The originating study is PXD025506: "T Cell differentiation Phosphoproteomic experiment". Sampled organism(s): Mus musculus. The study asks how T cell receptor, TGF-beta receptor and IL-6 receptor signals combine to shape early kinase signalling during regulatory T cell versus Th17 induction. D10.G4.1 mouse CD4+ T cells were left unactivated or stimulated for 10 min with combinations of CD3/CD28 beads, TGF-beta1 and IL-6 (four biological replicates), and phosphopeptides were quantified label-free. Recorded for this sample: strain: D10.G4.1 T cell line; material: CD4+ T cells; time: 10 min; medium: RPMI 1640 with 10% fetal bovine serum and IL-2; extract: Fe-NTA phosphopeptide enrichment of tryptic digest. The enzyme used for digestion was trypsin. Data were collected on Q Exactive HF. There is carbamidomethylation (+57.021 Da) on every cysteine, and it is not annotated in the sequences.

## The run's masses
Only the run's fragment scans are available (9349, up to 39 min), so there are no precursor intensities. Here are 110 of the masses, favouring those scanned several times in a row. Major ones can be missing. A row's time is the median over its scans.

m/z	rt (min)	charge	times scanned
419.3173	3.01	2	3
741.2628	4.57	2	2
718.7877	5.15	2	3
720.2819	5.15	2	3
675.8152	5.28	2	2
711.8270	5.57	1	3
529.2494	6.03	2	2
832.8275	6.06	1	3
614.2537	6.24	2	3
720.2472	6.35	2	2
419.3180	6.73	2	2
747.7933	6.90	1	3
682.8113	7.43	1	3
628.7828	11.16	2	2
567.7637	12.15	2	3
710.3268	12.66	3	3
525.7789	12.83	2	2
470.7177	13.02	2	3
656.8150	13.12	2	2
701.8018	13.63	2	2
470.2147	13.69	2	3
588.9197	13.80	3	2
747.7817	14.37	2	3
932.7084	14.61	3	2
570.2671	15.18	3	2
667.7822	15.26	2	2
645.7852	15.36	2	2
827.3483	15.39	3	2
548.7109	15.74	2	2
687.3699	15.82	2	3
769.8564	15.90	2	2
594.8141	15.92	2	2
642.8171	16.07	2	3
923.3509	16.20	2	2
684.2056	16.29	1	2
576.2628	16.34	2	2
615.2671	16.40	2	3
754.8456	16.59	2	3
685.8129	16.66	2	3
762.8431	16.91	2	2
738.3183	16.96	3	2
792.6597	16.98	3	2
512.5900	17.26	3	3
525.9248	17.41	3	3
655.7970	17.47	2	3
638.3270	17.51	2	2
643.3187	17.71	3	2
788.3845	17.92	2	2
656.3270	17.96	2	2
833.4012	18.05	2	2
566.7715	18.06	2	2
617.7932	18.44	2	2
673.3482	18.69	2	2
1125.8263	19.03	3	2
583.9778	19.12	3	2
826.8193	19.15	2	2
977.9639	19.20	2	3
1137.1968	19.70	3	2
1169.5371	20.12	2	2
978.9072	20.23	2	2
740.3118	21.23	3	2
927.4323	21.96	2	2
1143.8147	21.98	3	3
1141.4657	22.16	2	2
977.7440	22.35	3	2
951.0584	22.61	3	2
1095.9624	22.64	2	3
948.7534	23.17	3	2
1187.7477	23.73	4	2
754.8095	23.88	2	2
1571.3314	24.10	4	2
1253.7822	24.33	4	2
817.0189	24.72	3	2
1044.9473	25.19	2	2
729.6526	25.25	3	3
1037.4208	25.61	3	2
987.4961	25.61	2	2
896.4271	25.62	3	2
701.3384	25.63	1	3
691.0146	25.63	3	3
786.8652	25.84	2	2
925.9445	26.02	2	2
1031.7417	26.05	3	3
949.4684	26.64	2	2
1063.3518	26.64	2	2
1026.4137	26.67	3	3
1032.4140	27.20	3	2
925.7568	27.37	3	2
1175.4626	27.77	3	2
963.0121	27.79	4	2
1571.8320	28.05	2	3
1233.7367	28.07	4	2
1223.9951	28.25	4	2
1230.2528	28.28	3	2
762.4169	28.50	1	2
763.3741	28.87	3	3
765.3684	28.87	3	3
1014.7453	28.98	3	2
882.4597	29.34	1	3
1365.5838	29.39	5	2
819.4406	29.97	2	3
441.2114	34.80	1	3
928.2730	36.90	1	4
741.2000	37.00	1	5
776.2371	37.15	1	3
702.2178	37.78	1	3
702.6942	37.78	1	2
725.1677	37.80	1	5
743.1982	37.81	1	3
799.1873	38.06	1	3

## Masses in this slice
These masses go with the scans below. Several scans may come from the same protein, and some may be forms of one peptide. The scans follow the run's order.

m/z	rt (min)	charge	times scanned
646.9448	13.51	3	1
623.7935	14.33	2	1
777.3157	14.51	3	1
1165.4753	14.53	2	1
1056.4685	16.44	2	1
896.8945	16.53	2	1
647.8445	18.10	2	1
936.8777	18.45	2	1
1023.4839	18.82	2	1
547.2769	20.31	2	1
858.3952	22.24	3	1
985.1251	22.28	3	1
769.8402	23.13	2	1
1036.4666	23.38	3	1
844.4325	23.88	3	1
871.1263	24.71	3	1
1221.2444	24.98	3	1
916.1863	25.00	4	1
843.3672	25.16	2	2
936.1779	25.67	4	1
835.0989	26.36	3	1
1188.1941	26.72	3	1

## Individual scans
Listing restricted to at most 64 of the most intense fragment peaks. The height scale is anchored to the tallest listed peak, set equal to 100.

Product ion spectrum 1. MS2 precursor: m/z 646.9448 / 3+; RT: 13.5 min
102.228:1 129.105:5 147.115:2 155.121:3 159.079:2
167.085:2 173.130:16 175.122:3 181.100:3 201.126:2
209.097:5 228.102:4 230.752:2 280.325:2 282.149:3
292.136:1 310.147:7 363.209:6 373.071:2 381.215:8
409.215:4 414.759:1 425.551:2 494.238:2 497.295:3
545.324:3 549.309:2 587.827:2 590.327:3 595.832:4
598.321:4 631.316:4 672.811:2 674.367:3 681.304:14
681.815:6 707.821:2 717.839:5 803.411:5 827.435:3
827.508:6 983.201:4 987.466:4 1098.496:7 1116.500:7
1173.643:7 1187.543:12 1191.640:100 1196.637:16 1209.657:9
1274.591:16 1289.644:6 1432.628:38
Explained peaks: -
Putative peptide: unassigned

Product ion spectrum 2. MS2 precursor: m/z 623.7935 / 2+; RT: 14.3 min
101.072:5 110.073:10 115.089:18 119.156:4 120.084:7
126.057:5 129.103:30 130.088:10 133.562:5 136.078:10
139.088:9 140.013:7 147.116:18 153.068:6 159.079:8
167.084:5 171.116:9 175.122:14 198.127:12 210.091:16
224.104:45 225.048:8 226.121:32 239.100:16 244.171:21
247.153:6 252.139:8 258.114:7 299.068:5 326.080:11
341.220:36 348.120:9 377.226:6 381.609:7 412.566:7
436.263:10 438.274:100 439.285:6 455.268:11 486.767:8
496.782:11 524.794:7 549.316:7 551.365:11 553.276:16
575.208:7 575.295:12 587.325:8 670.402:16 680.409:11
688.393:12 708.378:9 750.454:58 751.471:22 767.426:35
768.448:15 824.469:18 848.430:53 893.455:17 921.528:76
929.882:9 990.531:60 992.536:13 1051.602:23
Explained peaks:
147.116: y1
244.171: y2
341.220: y3
438.274: y4
551.365: y5
680.409: y6
824.469: y8
921.528: y9
159.079: b2
326.080: b3
129.103: y1-18
130.088: y1-17
Putative peptide: GTS[Phospho]PGSELPPPK - high, 95%
Protein: Protein PRRC2A (Prrc2a, Q7TSC1)

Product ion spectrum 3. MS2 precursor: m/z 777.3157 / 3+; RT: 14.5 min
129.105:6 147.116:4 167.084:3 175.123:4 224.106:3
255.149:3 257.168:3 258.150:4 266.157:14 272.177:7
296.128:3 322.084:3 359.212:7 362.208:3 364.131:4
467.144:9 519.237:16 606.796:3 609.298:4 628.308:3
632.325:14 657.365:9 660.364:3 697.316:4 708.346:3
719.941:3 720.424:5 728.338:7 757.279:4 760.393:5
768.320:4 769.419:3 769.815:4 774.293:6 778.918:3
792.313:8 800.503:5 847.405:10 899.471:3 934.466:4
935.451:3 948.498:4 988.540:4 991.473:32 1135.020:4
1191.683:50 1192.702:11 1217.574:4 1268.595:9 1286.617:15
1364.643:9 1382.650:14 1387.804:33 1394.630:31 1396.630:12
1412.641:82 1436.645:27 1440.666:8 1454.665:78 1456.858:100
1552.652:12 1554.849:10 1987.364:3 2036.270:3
Explained peaks:
175.123: y1
272.177: y2
359.212: y3
519.237: y4
632.325: y5
760.393: y6
847.405: y7
934.466: y8
991.473: y9
1217.574: y11
609.298: y11^2+
769.815: y14^2+
792.313: b9
255.149: y2-17
1286.617: y12-98
1440.666: y14-98
774.293: b9-18
Putative peptide: ASGSGSCNAPGS[Phospho]PEGSSQLCSPR - high, 90%
Protein: Bridging integrator 2 (Bin2, D3Z6Q9)

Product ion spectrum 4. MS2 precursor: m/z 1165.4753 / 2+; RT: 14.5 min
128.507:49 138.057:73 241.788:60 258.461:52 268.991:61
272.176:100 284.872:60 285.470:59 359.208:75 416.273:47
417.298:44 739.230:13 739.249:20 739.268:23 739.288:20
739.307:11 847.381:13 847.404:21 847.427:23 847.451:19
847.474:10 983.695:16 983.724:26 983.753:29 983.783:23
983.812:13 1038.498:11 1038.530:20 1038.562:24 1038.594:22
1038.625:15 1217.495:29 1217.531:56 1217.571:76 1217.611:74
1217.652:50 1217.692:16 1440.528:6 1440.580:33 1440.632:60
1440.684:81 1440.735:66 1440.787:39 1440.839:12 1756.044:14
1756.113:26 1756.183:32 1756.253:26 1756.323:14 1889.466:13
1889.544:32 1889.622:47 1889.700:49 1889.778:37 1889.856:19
The same neutral mass as scan 3, in a different charge state and at about the same time. The peaks in common include scan 3's y2, y3, y7 and y11.
Explained peaks:
272.176: y2
359.208: y3
847.404: y7
1217.571: y11
1440.632: y14-98
Putative peptide: ASGSGSCNAPGS[Phospho]PEGSSQLCSPR - low, 55%
Protein: Bridging integrator 2 (Bin2, D3Z6Q9), if the peptide is right

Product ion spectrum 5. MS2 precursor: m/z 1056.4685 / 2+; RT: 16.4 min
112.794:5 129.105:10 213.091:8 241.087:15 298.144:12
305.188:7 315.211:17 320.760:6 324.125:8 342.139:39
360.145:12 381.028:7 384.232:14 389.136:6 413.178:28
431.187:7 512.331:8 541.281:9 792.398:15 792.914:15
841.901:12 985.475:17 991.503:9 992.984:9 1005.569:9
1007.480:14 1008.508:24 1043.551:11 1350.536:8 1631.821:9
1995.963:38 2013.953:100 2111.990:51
Explained peaks: -
Putative peptide: unidentified

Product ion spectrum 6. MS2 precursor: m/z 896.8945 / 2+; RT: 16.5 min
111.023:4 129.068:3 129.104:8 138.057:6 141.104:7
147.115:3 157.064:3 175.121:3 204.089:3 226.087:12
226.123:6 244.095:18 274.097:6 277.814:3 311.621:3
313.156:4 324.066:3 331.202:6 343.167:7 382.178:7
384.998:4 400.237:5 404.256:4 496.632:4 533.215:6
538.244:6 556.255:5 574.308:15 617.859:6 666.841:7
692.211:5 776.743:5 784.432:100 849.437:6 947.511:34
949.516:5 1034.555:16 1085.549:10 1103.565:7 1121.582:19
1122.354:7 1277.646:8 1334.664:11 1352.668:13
Explained peaks:
175.121: y1
400.237: y4
574.308: y6
947.511: y9
1121.582: y11
1352.668: y14
1103.565: y11-18
1334.664: y14-18
157.064: b2-98
244.095: b3-98
324.066: b3-18
343.167: b4-98
129.068: internal-AG
226.123: internal-AGP
313.156: internal-SAGP
Putative peptide: SS[Phospho]SVGSSSSYPISSAGPR - very low, 35%; or SSS[Phospho]VGSSSSYPISSAGPR - very low, 30%; or S[Phospho]SSVGSSSSYPISSAGPR - very low, 25%
Protein: Plectin (Plec, Q9QXS1)

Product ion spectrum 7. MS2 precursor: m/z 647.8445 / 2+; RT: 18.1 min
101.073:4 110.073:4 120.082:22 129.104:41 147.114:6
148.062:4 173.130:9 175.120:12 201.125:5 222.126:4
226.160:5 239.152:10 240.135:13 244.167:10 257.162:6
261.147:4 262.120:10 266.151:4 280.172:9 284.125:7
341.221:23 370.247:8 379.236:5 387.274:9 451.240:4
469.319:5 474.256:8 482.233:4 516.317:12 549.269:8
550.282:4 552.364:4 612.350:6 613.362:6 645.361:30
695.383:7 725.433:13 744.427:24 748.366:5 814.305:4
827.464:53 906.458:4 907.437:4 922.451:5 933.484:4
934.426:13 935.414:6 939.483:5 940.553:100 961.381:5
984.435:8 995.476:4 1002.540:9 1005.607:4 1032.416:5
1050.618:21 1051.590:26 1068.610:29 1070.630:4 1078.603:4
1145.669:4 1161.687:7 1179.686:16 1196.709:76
Explained peaks:
175.120: y1
387.274: y3
516.317: y4
645.361: y5
744.427: y6
257.162: b2
370.247: b3
827.464: y7-98
907.437: y7-18
940.553: y8-98
1068.610: y9-98
239.152: b2-18
240.135: b2-17
101.073: imm. Q
Putative peptide: KQIT[Phospho]VEELVR - very high, 99%
Protein: Plectin (Plec, Q9QXS1)

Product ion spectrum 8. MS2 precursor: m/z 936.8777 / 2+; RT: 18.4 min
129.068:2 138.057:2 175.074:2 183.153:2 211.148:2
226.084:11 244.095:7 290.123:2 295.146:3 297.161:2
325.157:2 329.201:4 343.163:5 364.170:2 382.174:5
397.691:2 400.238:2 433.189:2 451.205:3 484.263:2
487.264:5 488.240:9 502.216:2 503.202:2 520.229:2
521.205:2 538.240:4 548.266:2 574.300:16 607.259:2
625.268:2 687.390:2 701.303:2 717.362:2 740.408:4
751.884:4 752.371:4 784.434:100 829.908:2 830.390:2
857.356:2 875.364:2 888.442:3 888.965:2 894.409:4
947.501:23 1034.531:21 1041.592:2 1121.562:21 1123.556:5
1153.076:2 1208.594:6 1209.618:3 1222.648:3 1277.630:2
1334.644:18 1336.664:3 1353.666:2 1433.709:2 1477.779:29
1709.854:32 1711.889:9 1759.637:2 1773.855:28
Explained peaks:
329.201: y3
400.238: y4
487.264: y5
574.300: y6
687.390: y7
784.434: y8
947.501: y9
1034.531: y10
1121.562: y11
1208.594: y12
175.074: b2
1277.630: y13-98
1334.644: y14-98
1433.709: y15-98
717.362: y15-98^2+
244.095: b3-98
343.163: b4-98
129.068: internal-AG
Putative peptide: SSS[Phospho]VGS[Phospho]SSSYPISSAGPR - moderate, 70%; or S[Phospho]SSVGS[Phospho]SSSYPISSAGPR - very low, 15%; or SS[Phospho]SVGS[Phospho]SSSYPISSAGPR - very low, 10%
Protein: Plectin (Plec, Q9QXS1)

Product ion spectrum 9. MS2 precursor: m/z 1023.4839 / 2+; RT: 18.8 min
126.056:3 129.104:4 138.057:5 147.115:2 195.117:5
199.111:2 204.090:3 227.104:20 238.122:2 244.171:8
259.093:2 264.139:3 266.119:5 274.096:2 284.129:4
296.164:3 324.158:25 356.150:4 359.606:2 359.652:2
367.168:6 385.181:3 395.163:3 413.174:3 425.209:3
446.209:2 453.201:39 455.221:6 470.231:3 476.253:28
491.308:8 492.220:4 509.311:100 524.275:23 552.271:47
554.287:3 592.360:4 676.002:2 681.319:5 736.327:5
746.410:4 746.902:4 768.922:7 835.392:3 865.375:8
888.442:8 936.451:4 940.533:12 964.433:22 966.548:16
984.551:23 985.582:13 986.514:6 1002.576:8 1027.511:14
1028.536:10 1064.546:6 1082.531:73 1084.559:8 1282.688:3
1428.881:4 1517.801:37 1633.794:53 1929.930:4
Explained peaks:
147.115: y1
244.171: y2
509.311: y5
888.442: y8
1082.531: y10
1633.794: y15
284.129: b3
413.174: b4
736.327: b7
865.375: b8
964.433: b9
129.104: y1-18
592.360: y6-98
984.551: y10-98
1064.546: y10-18
266.119: b3-18
395.163: b4-18
492.220: b5-18
296.164: internal-PPT
324.158: internal-PEP
356.150: internal-PEE
453.201: internal-EPPE
455.221: internal-PEEV
552.271: internal-PPEEV
Putative peptide: EGPEPPEEVPPPTT[Phospho]PPAPK - moderate, 80%; or EGPEPPEEVPPPT[Phospho]TPPAPK - very low, 5%
Protein: Protein PRRC2A (Prrc2a, Q7TSC1)

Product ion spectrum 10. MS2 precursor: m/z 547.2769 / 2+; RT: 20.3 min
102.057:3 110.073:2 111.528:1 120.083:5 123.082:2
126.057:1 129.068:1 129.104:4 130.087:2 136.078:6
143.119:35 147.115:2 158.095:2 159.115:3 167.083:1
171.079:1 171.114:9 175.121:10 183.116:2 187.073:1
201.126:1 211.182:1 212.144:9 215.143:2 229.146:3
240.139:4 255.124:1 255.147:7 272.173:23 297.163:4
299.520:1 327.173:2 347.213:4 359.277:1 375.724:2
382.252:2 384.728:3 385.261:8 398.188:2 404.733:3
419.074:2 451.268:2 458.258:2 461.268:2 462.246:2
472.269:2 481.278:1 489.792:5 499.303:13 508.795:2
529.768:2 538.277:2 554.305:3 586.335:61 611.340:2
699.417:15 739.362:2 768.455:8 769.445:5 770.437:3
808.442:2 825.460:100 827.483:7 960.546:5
Explained peaks:
175.121: y1
272.173: y2
385.261: y3
499.303: y4
586.335: y5
699.417: y6
171.114: b2
158.095: y1-17
255.147: y2-17
384.728: y7-98^2+
825.460: y8-98
143.119: a2
538.277: p-18^2+
183.116: internal-LS-18
201.126: internal-LS
Putative peptide: GLGS[Phospho]LSNLPR - very high, 99%
Protein: SH2 domain-containing protein 3C (Sh2d3c, Q9QZS8)

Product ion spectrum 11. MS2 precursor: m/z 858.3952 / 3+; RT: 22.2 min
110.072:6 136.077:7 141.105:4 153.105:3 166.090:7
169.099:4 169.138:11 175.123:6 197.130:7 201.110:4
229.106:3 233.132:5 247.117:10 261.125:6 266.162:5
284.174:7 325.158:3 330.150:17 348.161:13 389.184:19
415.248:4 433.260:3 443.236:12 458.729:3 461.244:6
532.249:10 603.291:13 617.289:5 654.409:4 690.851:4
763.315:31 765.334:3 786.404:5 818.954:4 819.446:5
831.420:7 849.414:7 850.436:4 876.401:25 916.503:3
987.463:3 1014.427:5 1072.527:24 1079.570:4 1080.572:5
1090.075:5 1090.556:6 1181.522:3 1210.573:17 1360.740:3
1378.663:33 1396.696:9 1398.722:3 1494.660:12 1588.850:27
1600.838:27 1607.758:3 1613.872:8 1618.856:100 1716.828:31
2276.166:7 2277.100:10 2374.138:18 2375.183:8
Explained peaks:
876.401: y6
1072.527: y8
916.503: y14^2+
110.072: imm. H
136.077: imm. Y
Putative peptide: WMY[Phospho]T[Phospho]VRKGYRPVTYHNWR - very low, 35%; or WMY[Phospho]TVRKGY[Phospho]RPVTYHNWR - very low, 10%; or WMYT[Phospho]VRKGY[Phospho]RPVTYHNWR - very low, 10%
Protein: Cone cGMP-specific 3',5'-cyclic phosphodiesterase subunit alpha' (Pde6c, Q91ZQ1), if the peptide is right

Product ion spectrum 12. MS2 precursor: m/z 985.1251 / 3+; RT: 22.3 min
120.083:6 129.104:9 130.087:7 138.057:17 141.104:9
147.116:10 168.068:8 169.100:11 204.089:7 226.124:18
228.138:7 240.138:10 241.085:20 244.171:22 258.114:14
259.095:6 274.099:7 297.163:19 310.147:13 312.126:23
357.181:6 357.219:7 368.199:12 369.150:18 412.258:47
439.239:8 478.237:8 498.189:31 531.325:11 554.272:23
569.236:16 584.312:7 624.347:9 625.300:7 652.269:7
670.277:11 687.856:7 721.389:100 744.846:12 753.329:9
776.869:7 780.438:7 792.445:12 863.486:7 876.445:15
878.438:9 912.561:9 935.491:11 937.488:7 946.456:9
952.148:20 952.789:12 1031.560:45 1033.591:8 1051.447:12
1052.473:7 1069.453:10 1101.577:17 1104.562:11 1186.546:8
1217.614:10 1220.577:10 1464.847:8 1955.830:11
Explained peaks:
147.116: y1
244.171: y2
412.258: y4
624.347: y6
721.389: y7
792.445: y8
1031.560: y11
1217.614: y13
935.491: y20^2+
129.104: y1-18
130.087: y1-17
876.445: y19-17^2+
241.085: b2-98
312.126: b3-98
369.150: b4-98
498.189: b5-98
670.277: b7-98
240.138: internal-APA
478.237: internal-PPDPA
Putative peptide: [Acetyl]-S[Phospho]EAGEATTGGTTLPQAAADAPAAAPPDPAPK - high, 85%
Protein: Y-box-binding protein 3 (Ybx3, Q9JKB3)

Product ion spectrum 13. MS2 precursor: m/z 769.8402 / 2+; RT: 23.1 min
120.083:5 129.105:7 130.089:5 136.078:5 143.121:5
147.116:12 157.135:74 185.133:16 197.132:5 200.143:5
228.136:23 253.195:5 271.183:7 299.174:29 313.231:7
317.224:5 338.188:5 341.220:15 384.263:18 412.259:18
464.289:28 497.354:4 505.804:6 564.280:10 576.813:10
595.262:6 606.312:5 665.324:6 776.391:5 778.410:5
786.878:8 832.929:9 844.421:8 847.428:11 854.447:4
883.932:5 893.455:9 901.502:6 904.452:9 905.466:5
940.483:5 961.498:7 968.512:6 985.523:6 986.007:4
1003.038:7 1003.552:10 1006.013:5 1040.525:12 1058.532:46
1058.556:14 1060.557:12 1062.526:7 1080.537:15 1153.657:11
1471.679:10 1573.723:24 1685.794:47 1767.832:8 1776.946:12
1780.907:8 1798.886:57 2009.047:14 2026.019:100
Explained peaks:
338.188: y2
564.280: y4
665.324: y5
778.410: y6
1040.525: y8
157.135: a2
120.083: imm. F
136.078: imm. Y
Putative peptide: IAS[Phospho]M[Oxidation]FDLTPEYR - moderate, 80%
Protein: Dedicator of cytokinesis protein 8 (Dock8, Q8C147), if the peptide is right

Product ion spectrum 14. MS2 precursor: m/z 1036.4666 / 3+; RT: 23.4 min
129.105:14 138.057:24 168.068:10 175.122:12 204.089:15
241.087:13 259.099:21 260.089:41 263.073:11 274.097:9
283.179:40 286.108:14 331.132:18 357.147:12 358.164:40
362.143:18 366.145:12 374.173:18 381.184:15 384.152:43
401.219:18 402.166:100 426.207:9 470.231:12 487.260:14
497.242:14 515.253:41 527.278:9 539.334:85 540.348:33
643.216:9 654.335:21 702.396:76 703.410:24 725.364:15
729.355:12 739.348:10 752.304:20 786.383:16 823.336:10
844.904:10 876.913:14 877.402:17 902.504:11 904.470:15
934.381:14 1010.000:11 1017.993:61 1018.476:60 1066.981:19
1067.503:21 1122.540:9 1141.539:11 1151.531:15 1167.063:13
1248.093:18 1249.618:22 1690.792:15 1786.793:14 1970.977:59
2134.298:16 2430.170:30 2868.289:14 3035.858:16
Explained peaks:
175.122: y1
539.334: y5
702.396: y6
904.470: y8
1066.981: y18^2+
260.089: b3
331.132: b4
402.166: b5
515.253: b6
729.355: b8
1249.618: y11-98
876.913: y15-98^2+
1017.993: y18-98^2+
1067.503: y19-98^2+
1248.093: y22-98^2+
384.152: b5-18
497.242: b6-18
374.173: a5
283.179: internal-PGK
362.143: internal-VDM[Oxidation]
Putative peptide: SGDAAIVDM[Oxidation]VPGKPM[Oxidation]CVES[Phospho]FSDYPPLGR - high, 90%
Protein: Elongation factor 1-alpha 1 (Eef1a1, P10126)

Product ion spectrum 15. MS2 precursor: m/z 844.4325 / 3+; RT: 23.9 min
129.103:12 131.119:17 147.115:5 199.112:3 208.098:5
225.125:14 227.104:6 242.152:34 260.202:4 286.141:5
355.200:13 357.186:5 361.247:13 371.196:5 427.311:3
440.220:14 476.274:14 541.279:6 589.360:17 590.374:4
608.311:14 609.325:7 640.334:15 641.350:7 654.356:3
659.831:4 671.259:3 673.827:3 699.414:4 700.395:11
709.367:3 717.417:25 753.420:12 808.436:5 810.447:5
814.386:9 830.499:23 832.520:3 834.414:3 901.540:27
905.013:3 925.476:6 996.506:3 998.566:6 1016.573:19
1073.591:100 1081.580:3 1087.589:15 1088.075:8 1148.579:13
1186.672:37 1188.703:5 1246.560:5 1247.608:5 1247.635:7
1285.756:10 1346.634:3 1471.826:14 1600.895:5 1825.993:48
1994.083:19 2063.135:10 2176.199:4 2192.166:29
Explained peaks:
147.115: y1
260.202: y2
361.247: y3
476.274: y4
589.360: y5
717.417: y6
830.499: y7
901.540: y8
1016.573: y9
1073.591: y10
1186.672: y11
1285.756: y12
1471.826: y14
1825.993: y17
1994.083: y19
242.152: b2
371.196: b3
1246.560: b11
129.103: y1-18
699.414: y6-18
700.395: y6-17
998.566: y9-18
2063.135: y20-98
2192.166: y21-98
225.125: b2-17
440.220: b4-98
608.311: b6-98
834.414: b8-98
1148.579: b11-98
1247.635: b12-98
709.367: b14-98^2+
227.104: internal-PE
286.141: internal-GEV
355.200: internal-PEK
640.334: internal-PEKGEV
Putative peptide: LQES[Phospho]PAPEKGEVLGDALQLDTLK - very high, 99%
Protein: Nuclear mitotic apparatus protein 1 (Numa1, E9Q7G0)

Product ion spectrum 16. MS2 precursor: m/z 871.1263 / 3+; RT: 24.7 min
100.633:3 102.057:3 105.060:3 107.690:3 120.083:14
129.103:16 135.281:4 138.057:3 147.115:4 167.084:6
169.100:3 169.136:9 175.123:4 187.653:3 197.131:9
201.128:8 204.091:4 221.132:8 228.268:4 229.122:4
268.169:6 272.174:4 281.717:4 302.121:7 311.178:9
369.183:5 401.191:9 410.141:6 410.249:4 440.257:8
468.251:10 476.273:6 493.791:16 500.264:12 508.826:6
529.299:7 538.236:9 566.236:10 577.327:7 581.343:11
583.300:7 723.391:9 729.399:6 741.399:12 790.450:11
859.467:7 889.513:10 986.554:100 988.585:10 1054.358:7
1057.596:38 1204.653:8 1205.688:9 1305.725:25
Explained peaks:
147.115: y1
476.273: y4
577.327: y5
790.450: y7
889.513: y8
986.554: y9
493.791: y9^2+
1057.596: y10
529.299: y10^2+
1204.653: y11
1305.725: y12
229.122: b2
410.141: b3
566.236: b5
129.103: y1-18
369.183: b4-98
468.251: b5-98
581.343: b6-98
201.128: a2
538.236: a5
169.100: internal-AP
169.136: internal-PV-28
197.131: internal-PV
268.169: internal-APV
302.121: internal-PGM[Oxidation]
401.191: internal-PGM[Oxidation]V
102.057: imm. E
120.083: imm. F
Putative peptide: VET[Phospho]GVLKPGM[Oxidation]VVTFAPVNVTTEVK - high, 90%
Protein: Elongation factor 1-alpha 1 (Eef1a1, P10126)

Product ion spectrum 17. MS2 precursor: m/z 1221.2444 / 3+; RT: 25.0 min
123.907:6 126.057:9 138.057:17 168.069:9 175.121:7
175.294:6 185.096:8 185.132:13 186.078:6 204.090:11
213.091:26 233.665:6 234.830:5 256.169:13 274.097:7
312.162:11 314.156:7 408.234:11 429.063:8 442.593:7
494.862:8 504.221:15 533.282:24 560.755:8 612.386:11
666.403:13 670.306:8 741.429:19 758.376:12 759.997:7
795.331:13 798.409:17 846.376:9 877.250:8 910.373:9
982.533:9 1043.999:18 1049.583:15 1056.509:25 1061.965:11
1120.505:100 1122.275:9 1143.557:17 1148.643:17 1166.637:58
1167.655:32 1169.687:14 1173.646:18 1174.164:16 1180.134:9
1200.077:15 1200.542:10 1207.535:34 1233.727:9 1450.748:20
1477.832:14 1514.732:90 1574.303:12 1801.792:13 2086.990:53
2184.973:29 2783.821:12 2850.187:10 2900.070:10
Explained peaks:
175.121: y1
533.282: y4
795.331: y6
910.373: y7
1120.505: y9
560.755: y9^2+
1207.535: y10
1514.732: y13
2184.973: y19
185.132: b2
256.169: b3
612.386: b6
741.429: b7
1166.637: b11
1477.832: b14
1056.509: y9-64
2086.990: y19-98
1043.999: y19-98^2+
1049.583: b10-18
1148.643: b11-18
312.162: internal-VPD
Putative peptide: LAALKDEPQTVPDVPSFGDS[Phospho]PPLSPIDM[Oxidation]DTQER - moderate, 70%; or LAALKDEPQTVPDVPS[Phospho]FGDSPPLSPIDM[Oxidation]DTQER - very low, 15%
Protein: Transcription factor JunD (Jund, P15066)

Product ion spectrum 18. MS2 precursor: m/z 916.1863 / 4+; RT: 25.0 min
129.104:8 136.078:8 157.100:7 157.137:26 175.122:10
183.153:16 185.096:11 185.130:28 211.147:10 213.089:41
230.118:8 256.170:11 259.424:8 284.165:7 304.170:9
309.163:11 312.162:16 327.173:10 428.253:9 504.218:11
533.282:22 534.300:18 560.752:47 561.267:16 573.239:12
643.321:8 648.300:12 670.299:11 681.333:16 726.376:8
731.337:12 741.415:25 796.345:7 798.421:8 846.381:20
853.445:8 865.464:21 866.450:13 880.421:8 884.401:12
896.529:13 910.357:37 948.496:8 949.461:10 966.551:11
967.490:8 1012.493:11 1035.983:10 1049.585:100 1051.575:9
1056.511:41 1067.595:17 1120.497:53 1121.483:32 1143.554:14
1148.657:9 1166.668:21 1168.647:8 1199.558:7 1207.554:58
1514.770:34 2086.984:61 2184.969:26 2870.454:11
Explained peaks:
175.122: y1
304.170: y2
533.282: y4
648.300: y5
910.357: y7
1120.497: y9
560.752: y9^2+
1207.554: y10
2184.969: y19
185.130: b2
256.170: b3
741.415: b7
966.551: b9
1067.595: b10
534.300: b10^2+
1166.668: b11
731.337: y6-64
1056.511: y9-64
2086.984: y19-98
1199.558: y22-98^2+
948.496: b9-18
1049.585: b10-18
1148.657: b11-18
157.137: a2
284.165: internal-VPS
428.253: internal-ALKD
Putative peptide: LAALKDEPQTVPDVPSFGDS[Phospho]PPLSPIDM[Oxidation]DTQER - moderate, 70%; or LAALKDEPQTVPDVPS[Phospho]FGDSPPLSPIDM[Oxidation]DTQER - very low, 15%
Protein: Transcription factor JunD (Jund, P15066)

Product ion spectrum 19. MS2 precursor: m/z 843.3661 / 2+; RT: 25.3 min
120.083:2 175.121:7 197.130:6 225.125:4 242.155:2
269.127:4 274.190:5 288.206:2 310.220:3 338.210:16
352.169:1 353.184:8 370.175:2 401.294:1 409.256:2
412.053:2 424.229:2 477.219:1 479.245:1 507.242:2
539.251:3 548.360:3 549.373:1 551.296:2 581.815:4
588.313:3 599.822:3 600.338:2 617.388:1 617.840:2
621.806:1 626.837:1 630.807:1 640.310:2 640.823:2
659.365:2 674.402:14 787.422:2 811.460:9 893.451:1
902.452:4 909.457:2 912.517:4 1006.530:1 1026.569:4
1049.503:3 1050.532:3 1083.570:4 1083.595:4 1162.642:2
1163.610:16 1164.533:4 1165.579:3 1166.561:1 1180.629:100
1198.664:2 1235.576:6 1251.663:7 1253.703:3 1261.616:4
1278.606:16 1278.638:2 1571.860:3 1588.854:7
Explained peaks:
175.121: y1
274.190: y2
588.313: y5
787.422: y7
902.452: y8
1049.503: y9
1164.533: y10
1235.576: y11
225.125: b2-98
353.184: b3-98
424.229: b4-98
539.251: b5-98
120.083: imm. F
Putative peptide: [Acetyl]-S[Phospho]LQADFDQAAQDVR - high, 90%
Protein: Acyl-CoA-binding domain-containing protein 7 (Acbd7, Q9D258)

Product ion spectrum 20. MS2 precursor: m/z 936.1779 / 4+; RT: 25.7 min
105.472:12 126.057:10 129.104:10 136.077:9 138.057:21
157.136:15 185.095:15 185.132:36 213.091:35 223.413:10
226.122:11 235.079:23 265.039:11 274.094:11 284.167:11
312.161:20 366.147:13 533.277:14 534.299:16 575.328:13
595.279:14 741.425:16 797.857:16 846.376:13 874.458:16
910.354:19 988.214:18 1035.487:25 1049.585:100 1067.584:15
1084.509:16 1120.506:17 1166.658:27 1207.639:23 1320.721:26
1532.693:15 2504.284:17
Explained peaks:
533.277: y4
1120.506: y9
797.857: y13^2+
185.132: b2
741.425: b7
1067.584: b10
534.299: b10^2+
1166.658: b11
846.376: y7-64
595.279: y10-98^2+
1049.585: b10-18
575.328: b11-17^2+
157.136: a2
284.167: internal-VPS
312.161: internal-VPD
Putative peptide: LAALKDEPQTVPDVPSFGDS[Phospho]PPLS[Phospho]PIDM[Oxidation]DTQER - low, 45%; or LAALKDEPQTVPDVPS[Phospho]FGDSPPLS[Phospho]PIDM[Oxidation]DTQER - very low, 15%
Protein: Transcription factor JunD (Jund, P15066), if the peptide is right

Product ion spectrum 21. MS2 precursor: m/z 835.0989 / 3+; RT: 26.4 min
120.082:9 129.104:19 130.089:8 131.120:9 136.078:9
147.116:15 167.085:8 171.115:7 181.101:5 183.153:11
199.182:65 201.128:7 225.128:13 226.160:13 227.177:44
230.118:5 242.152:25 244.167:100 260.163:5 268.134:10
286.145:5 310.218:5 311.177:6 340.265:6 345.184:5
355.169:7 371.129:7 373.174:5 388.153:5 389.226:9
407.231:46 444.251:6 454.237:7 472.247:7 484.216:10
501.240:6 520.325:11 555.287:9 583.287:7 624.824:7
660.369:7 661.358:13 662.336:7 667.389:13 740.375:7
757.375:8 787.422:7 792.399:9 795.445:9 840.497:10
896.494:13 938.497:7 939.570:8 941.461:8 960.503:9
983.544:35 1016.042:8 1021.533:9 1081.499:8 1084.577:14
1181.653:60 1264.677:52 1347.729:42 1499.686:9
Explained peaks:
147.116: y1
244.167: y2
407.231: y3
667.389: y5
795.445: y6
896.494: y7
1084.577: y9
227.177: b2
340.265: b3
129.104: y1-18
130.089: y1-17
1264.677: y11-18
199.182: a2
171.115: internal-GL
242.152: internal-IQ
120.082: imm. F
136.078: imm. Y
Putative peptide: LIIQS[Phospho]N[Deamidated]GLVTTTPTSTQFLYPK - moderate, 75%; or LIIQSNGLVTTT[Phospho]PTSTQFLYPK via the M+1 peak - very low, 5%
Protein: Transcription factor JunD (Jund, P15066), if the peptide is right

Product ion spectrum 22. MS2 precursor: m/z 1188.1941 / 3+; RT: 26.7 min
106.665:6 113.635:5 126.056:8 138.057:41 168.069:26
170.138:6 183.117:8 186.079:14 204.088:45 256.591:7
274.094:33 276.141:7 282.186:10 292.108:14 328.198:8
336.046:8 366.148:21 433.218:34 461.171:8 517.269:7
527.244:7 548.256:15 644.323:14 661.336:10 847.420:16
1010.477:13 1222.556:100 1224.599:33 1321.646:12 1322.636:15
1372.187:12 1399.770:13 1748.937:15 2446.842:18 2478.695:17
Explained peaks:
433.218: y4
548.256: y5
661.336: y6
847.420: y7
1010.477: y8
1222.556: y10
1321.646: y11
644.323: b6
183.117: b2-18
282.186: b3-18
Putative peptide: VTVPSCPSS[Phospho]PCSSVTASTENLVPDYWIDGSNR - very low, 25%; or VTVPSCPS[Phospho]SPCSSVTASTENLVPDYWIDGSNR - very low, 5%; or VTVPSCPSSPCSSVTAS[Phospho]TENLVPDYWIDGSNR - very low, 5%; or VTVPSCPSSPCSS[Phospho]VTASTENLVPDYWIDGSNR - very low, 5%
Protein: Calcium/calmodulin-dependent protein kinase type IV (Camk4, P08414), if the peptide is right

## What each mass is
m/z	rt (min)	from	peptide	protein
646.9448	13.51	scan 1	unassigned	-
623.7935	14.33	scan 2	GTS[Phospho]PGSELPPPK	Prrc2a
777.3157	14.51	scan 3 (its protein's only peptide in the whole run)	ASGSGSCNAPGS[Phospho]PEGSSQLCSPR	Bin2 (rests on one peptide)
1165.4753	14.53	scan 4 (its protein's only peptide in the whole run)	ASGSGSCNAPGS[Phospho]PEGSSQLCSPR (uncertain)	Bin2, if the peptide is right (rests on one peptide)
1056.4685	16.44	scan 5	unassigned	-
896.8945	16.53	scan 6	SS[Phospho]SVGSSSSYPISSAGPR (site uncertain)	Plec
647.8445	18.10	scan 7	KQIT[Phospho]VEELVR	Plec
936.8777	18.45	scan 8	SSS[Phospho]VGS[Phospho]SSSYPISSAGPR (site uncertain)	Plec
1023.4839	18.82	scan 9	EGPEPPEEVPPPTT[Phospho]PPAPK (site uncertain)	Prrc2a
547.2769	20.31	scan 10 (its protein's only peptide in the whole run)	GLGS[Phospho]LSNLPR	Sh2d3c (rests on one peptide)
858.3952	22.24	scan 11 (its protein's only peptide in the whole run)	WMY[Phospho]T[Phospho]VRKGYRPVTYHNWR (only a guess)	Pde6c, if the peptide is right (rests on one peptide)
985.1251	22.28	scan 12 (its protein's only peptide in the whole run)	[Acetyl]-S[Phospho]EAGEATTGGTTLPQAAADAPAAAPPDPAPK	Ybx3 (rests on one peptide)
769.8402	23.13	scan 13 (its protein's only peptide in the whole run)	IAS[Phospho]M[Oxidation]FDLTPEYR (uncertain)	Dock8, if the peptide is right (rests on one peptide)
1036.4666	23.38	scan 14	SGDAAIVDM[Oxidation]VPGKPM[Oxidation]CVES[Phospho]FSDYPPLGR	Eef1a1
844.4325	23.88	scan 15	LQES[Phospho]PAPEKGEVLGDALQLDTLK	Numa1
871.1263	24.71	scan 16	VET[Phospho]GVLKPGM[Oxidation]VVTFAPVNVTTEVK	Eef1a1
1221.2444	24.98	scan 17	LAALKDEPQTVPDVPSFGDS[Phospho]PPLSPIDM[Oxidation]DTQER (site uncertain)	Jund
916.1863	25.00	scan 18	LAALKDEPQTVPDVPSFGDS[Phospho]PPLSPIDM[Oxidation]DTQER (site uncertain)	Jund
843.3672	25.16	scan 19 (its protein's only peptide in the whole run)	[Acetyl]-S[Phospho]LQADFDQAAQDVR	Acbd7 (rests on one peptide)
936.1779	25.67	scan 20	LAALKDEPQTVPDVPSFGDS[Phospho]PPLS[Phospho]PIDM[Oxidation]DTQER (only a guess)	Jund, if the peptide is right
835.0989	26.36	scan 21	LIIQS[Phospho]N[Deamidated]GLVTTTPTSTQFLYPK (uncertain)	Jund, if the peptide is right
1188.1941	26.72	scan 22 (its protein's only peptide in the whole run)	VTVPSCPSS[Phospho]PCSSVTASTENLVPDYWIDGSNR (only a guess)	Camk4, if the peptide is right (rests on one peptide)

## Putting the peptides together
- Scans 2 and 9: 2 peptides of Protein PRRC2A (Prrc2a, Q7TSC1). These scans cover residues 376-387 and 596-614 of its 2158 residues.
- Scans 6, 7 and 8: 2 peptides of Plectin (Plec, Q9QXS1). These scans cover residues 4034-4043 and 4391-4408 of its 4691 residues.
- Scans 14 and 16: 2 peptides of Elongation factor 1-alpha 1 (Eef1a1, P10126). These scans cover residues 267-290 and 396-423 of its 462 residues.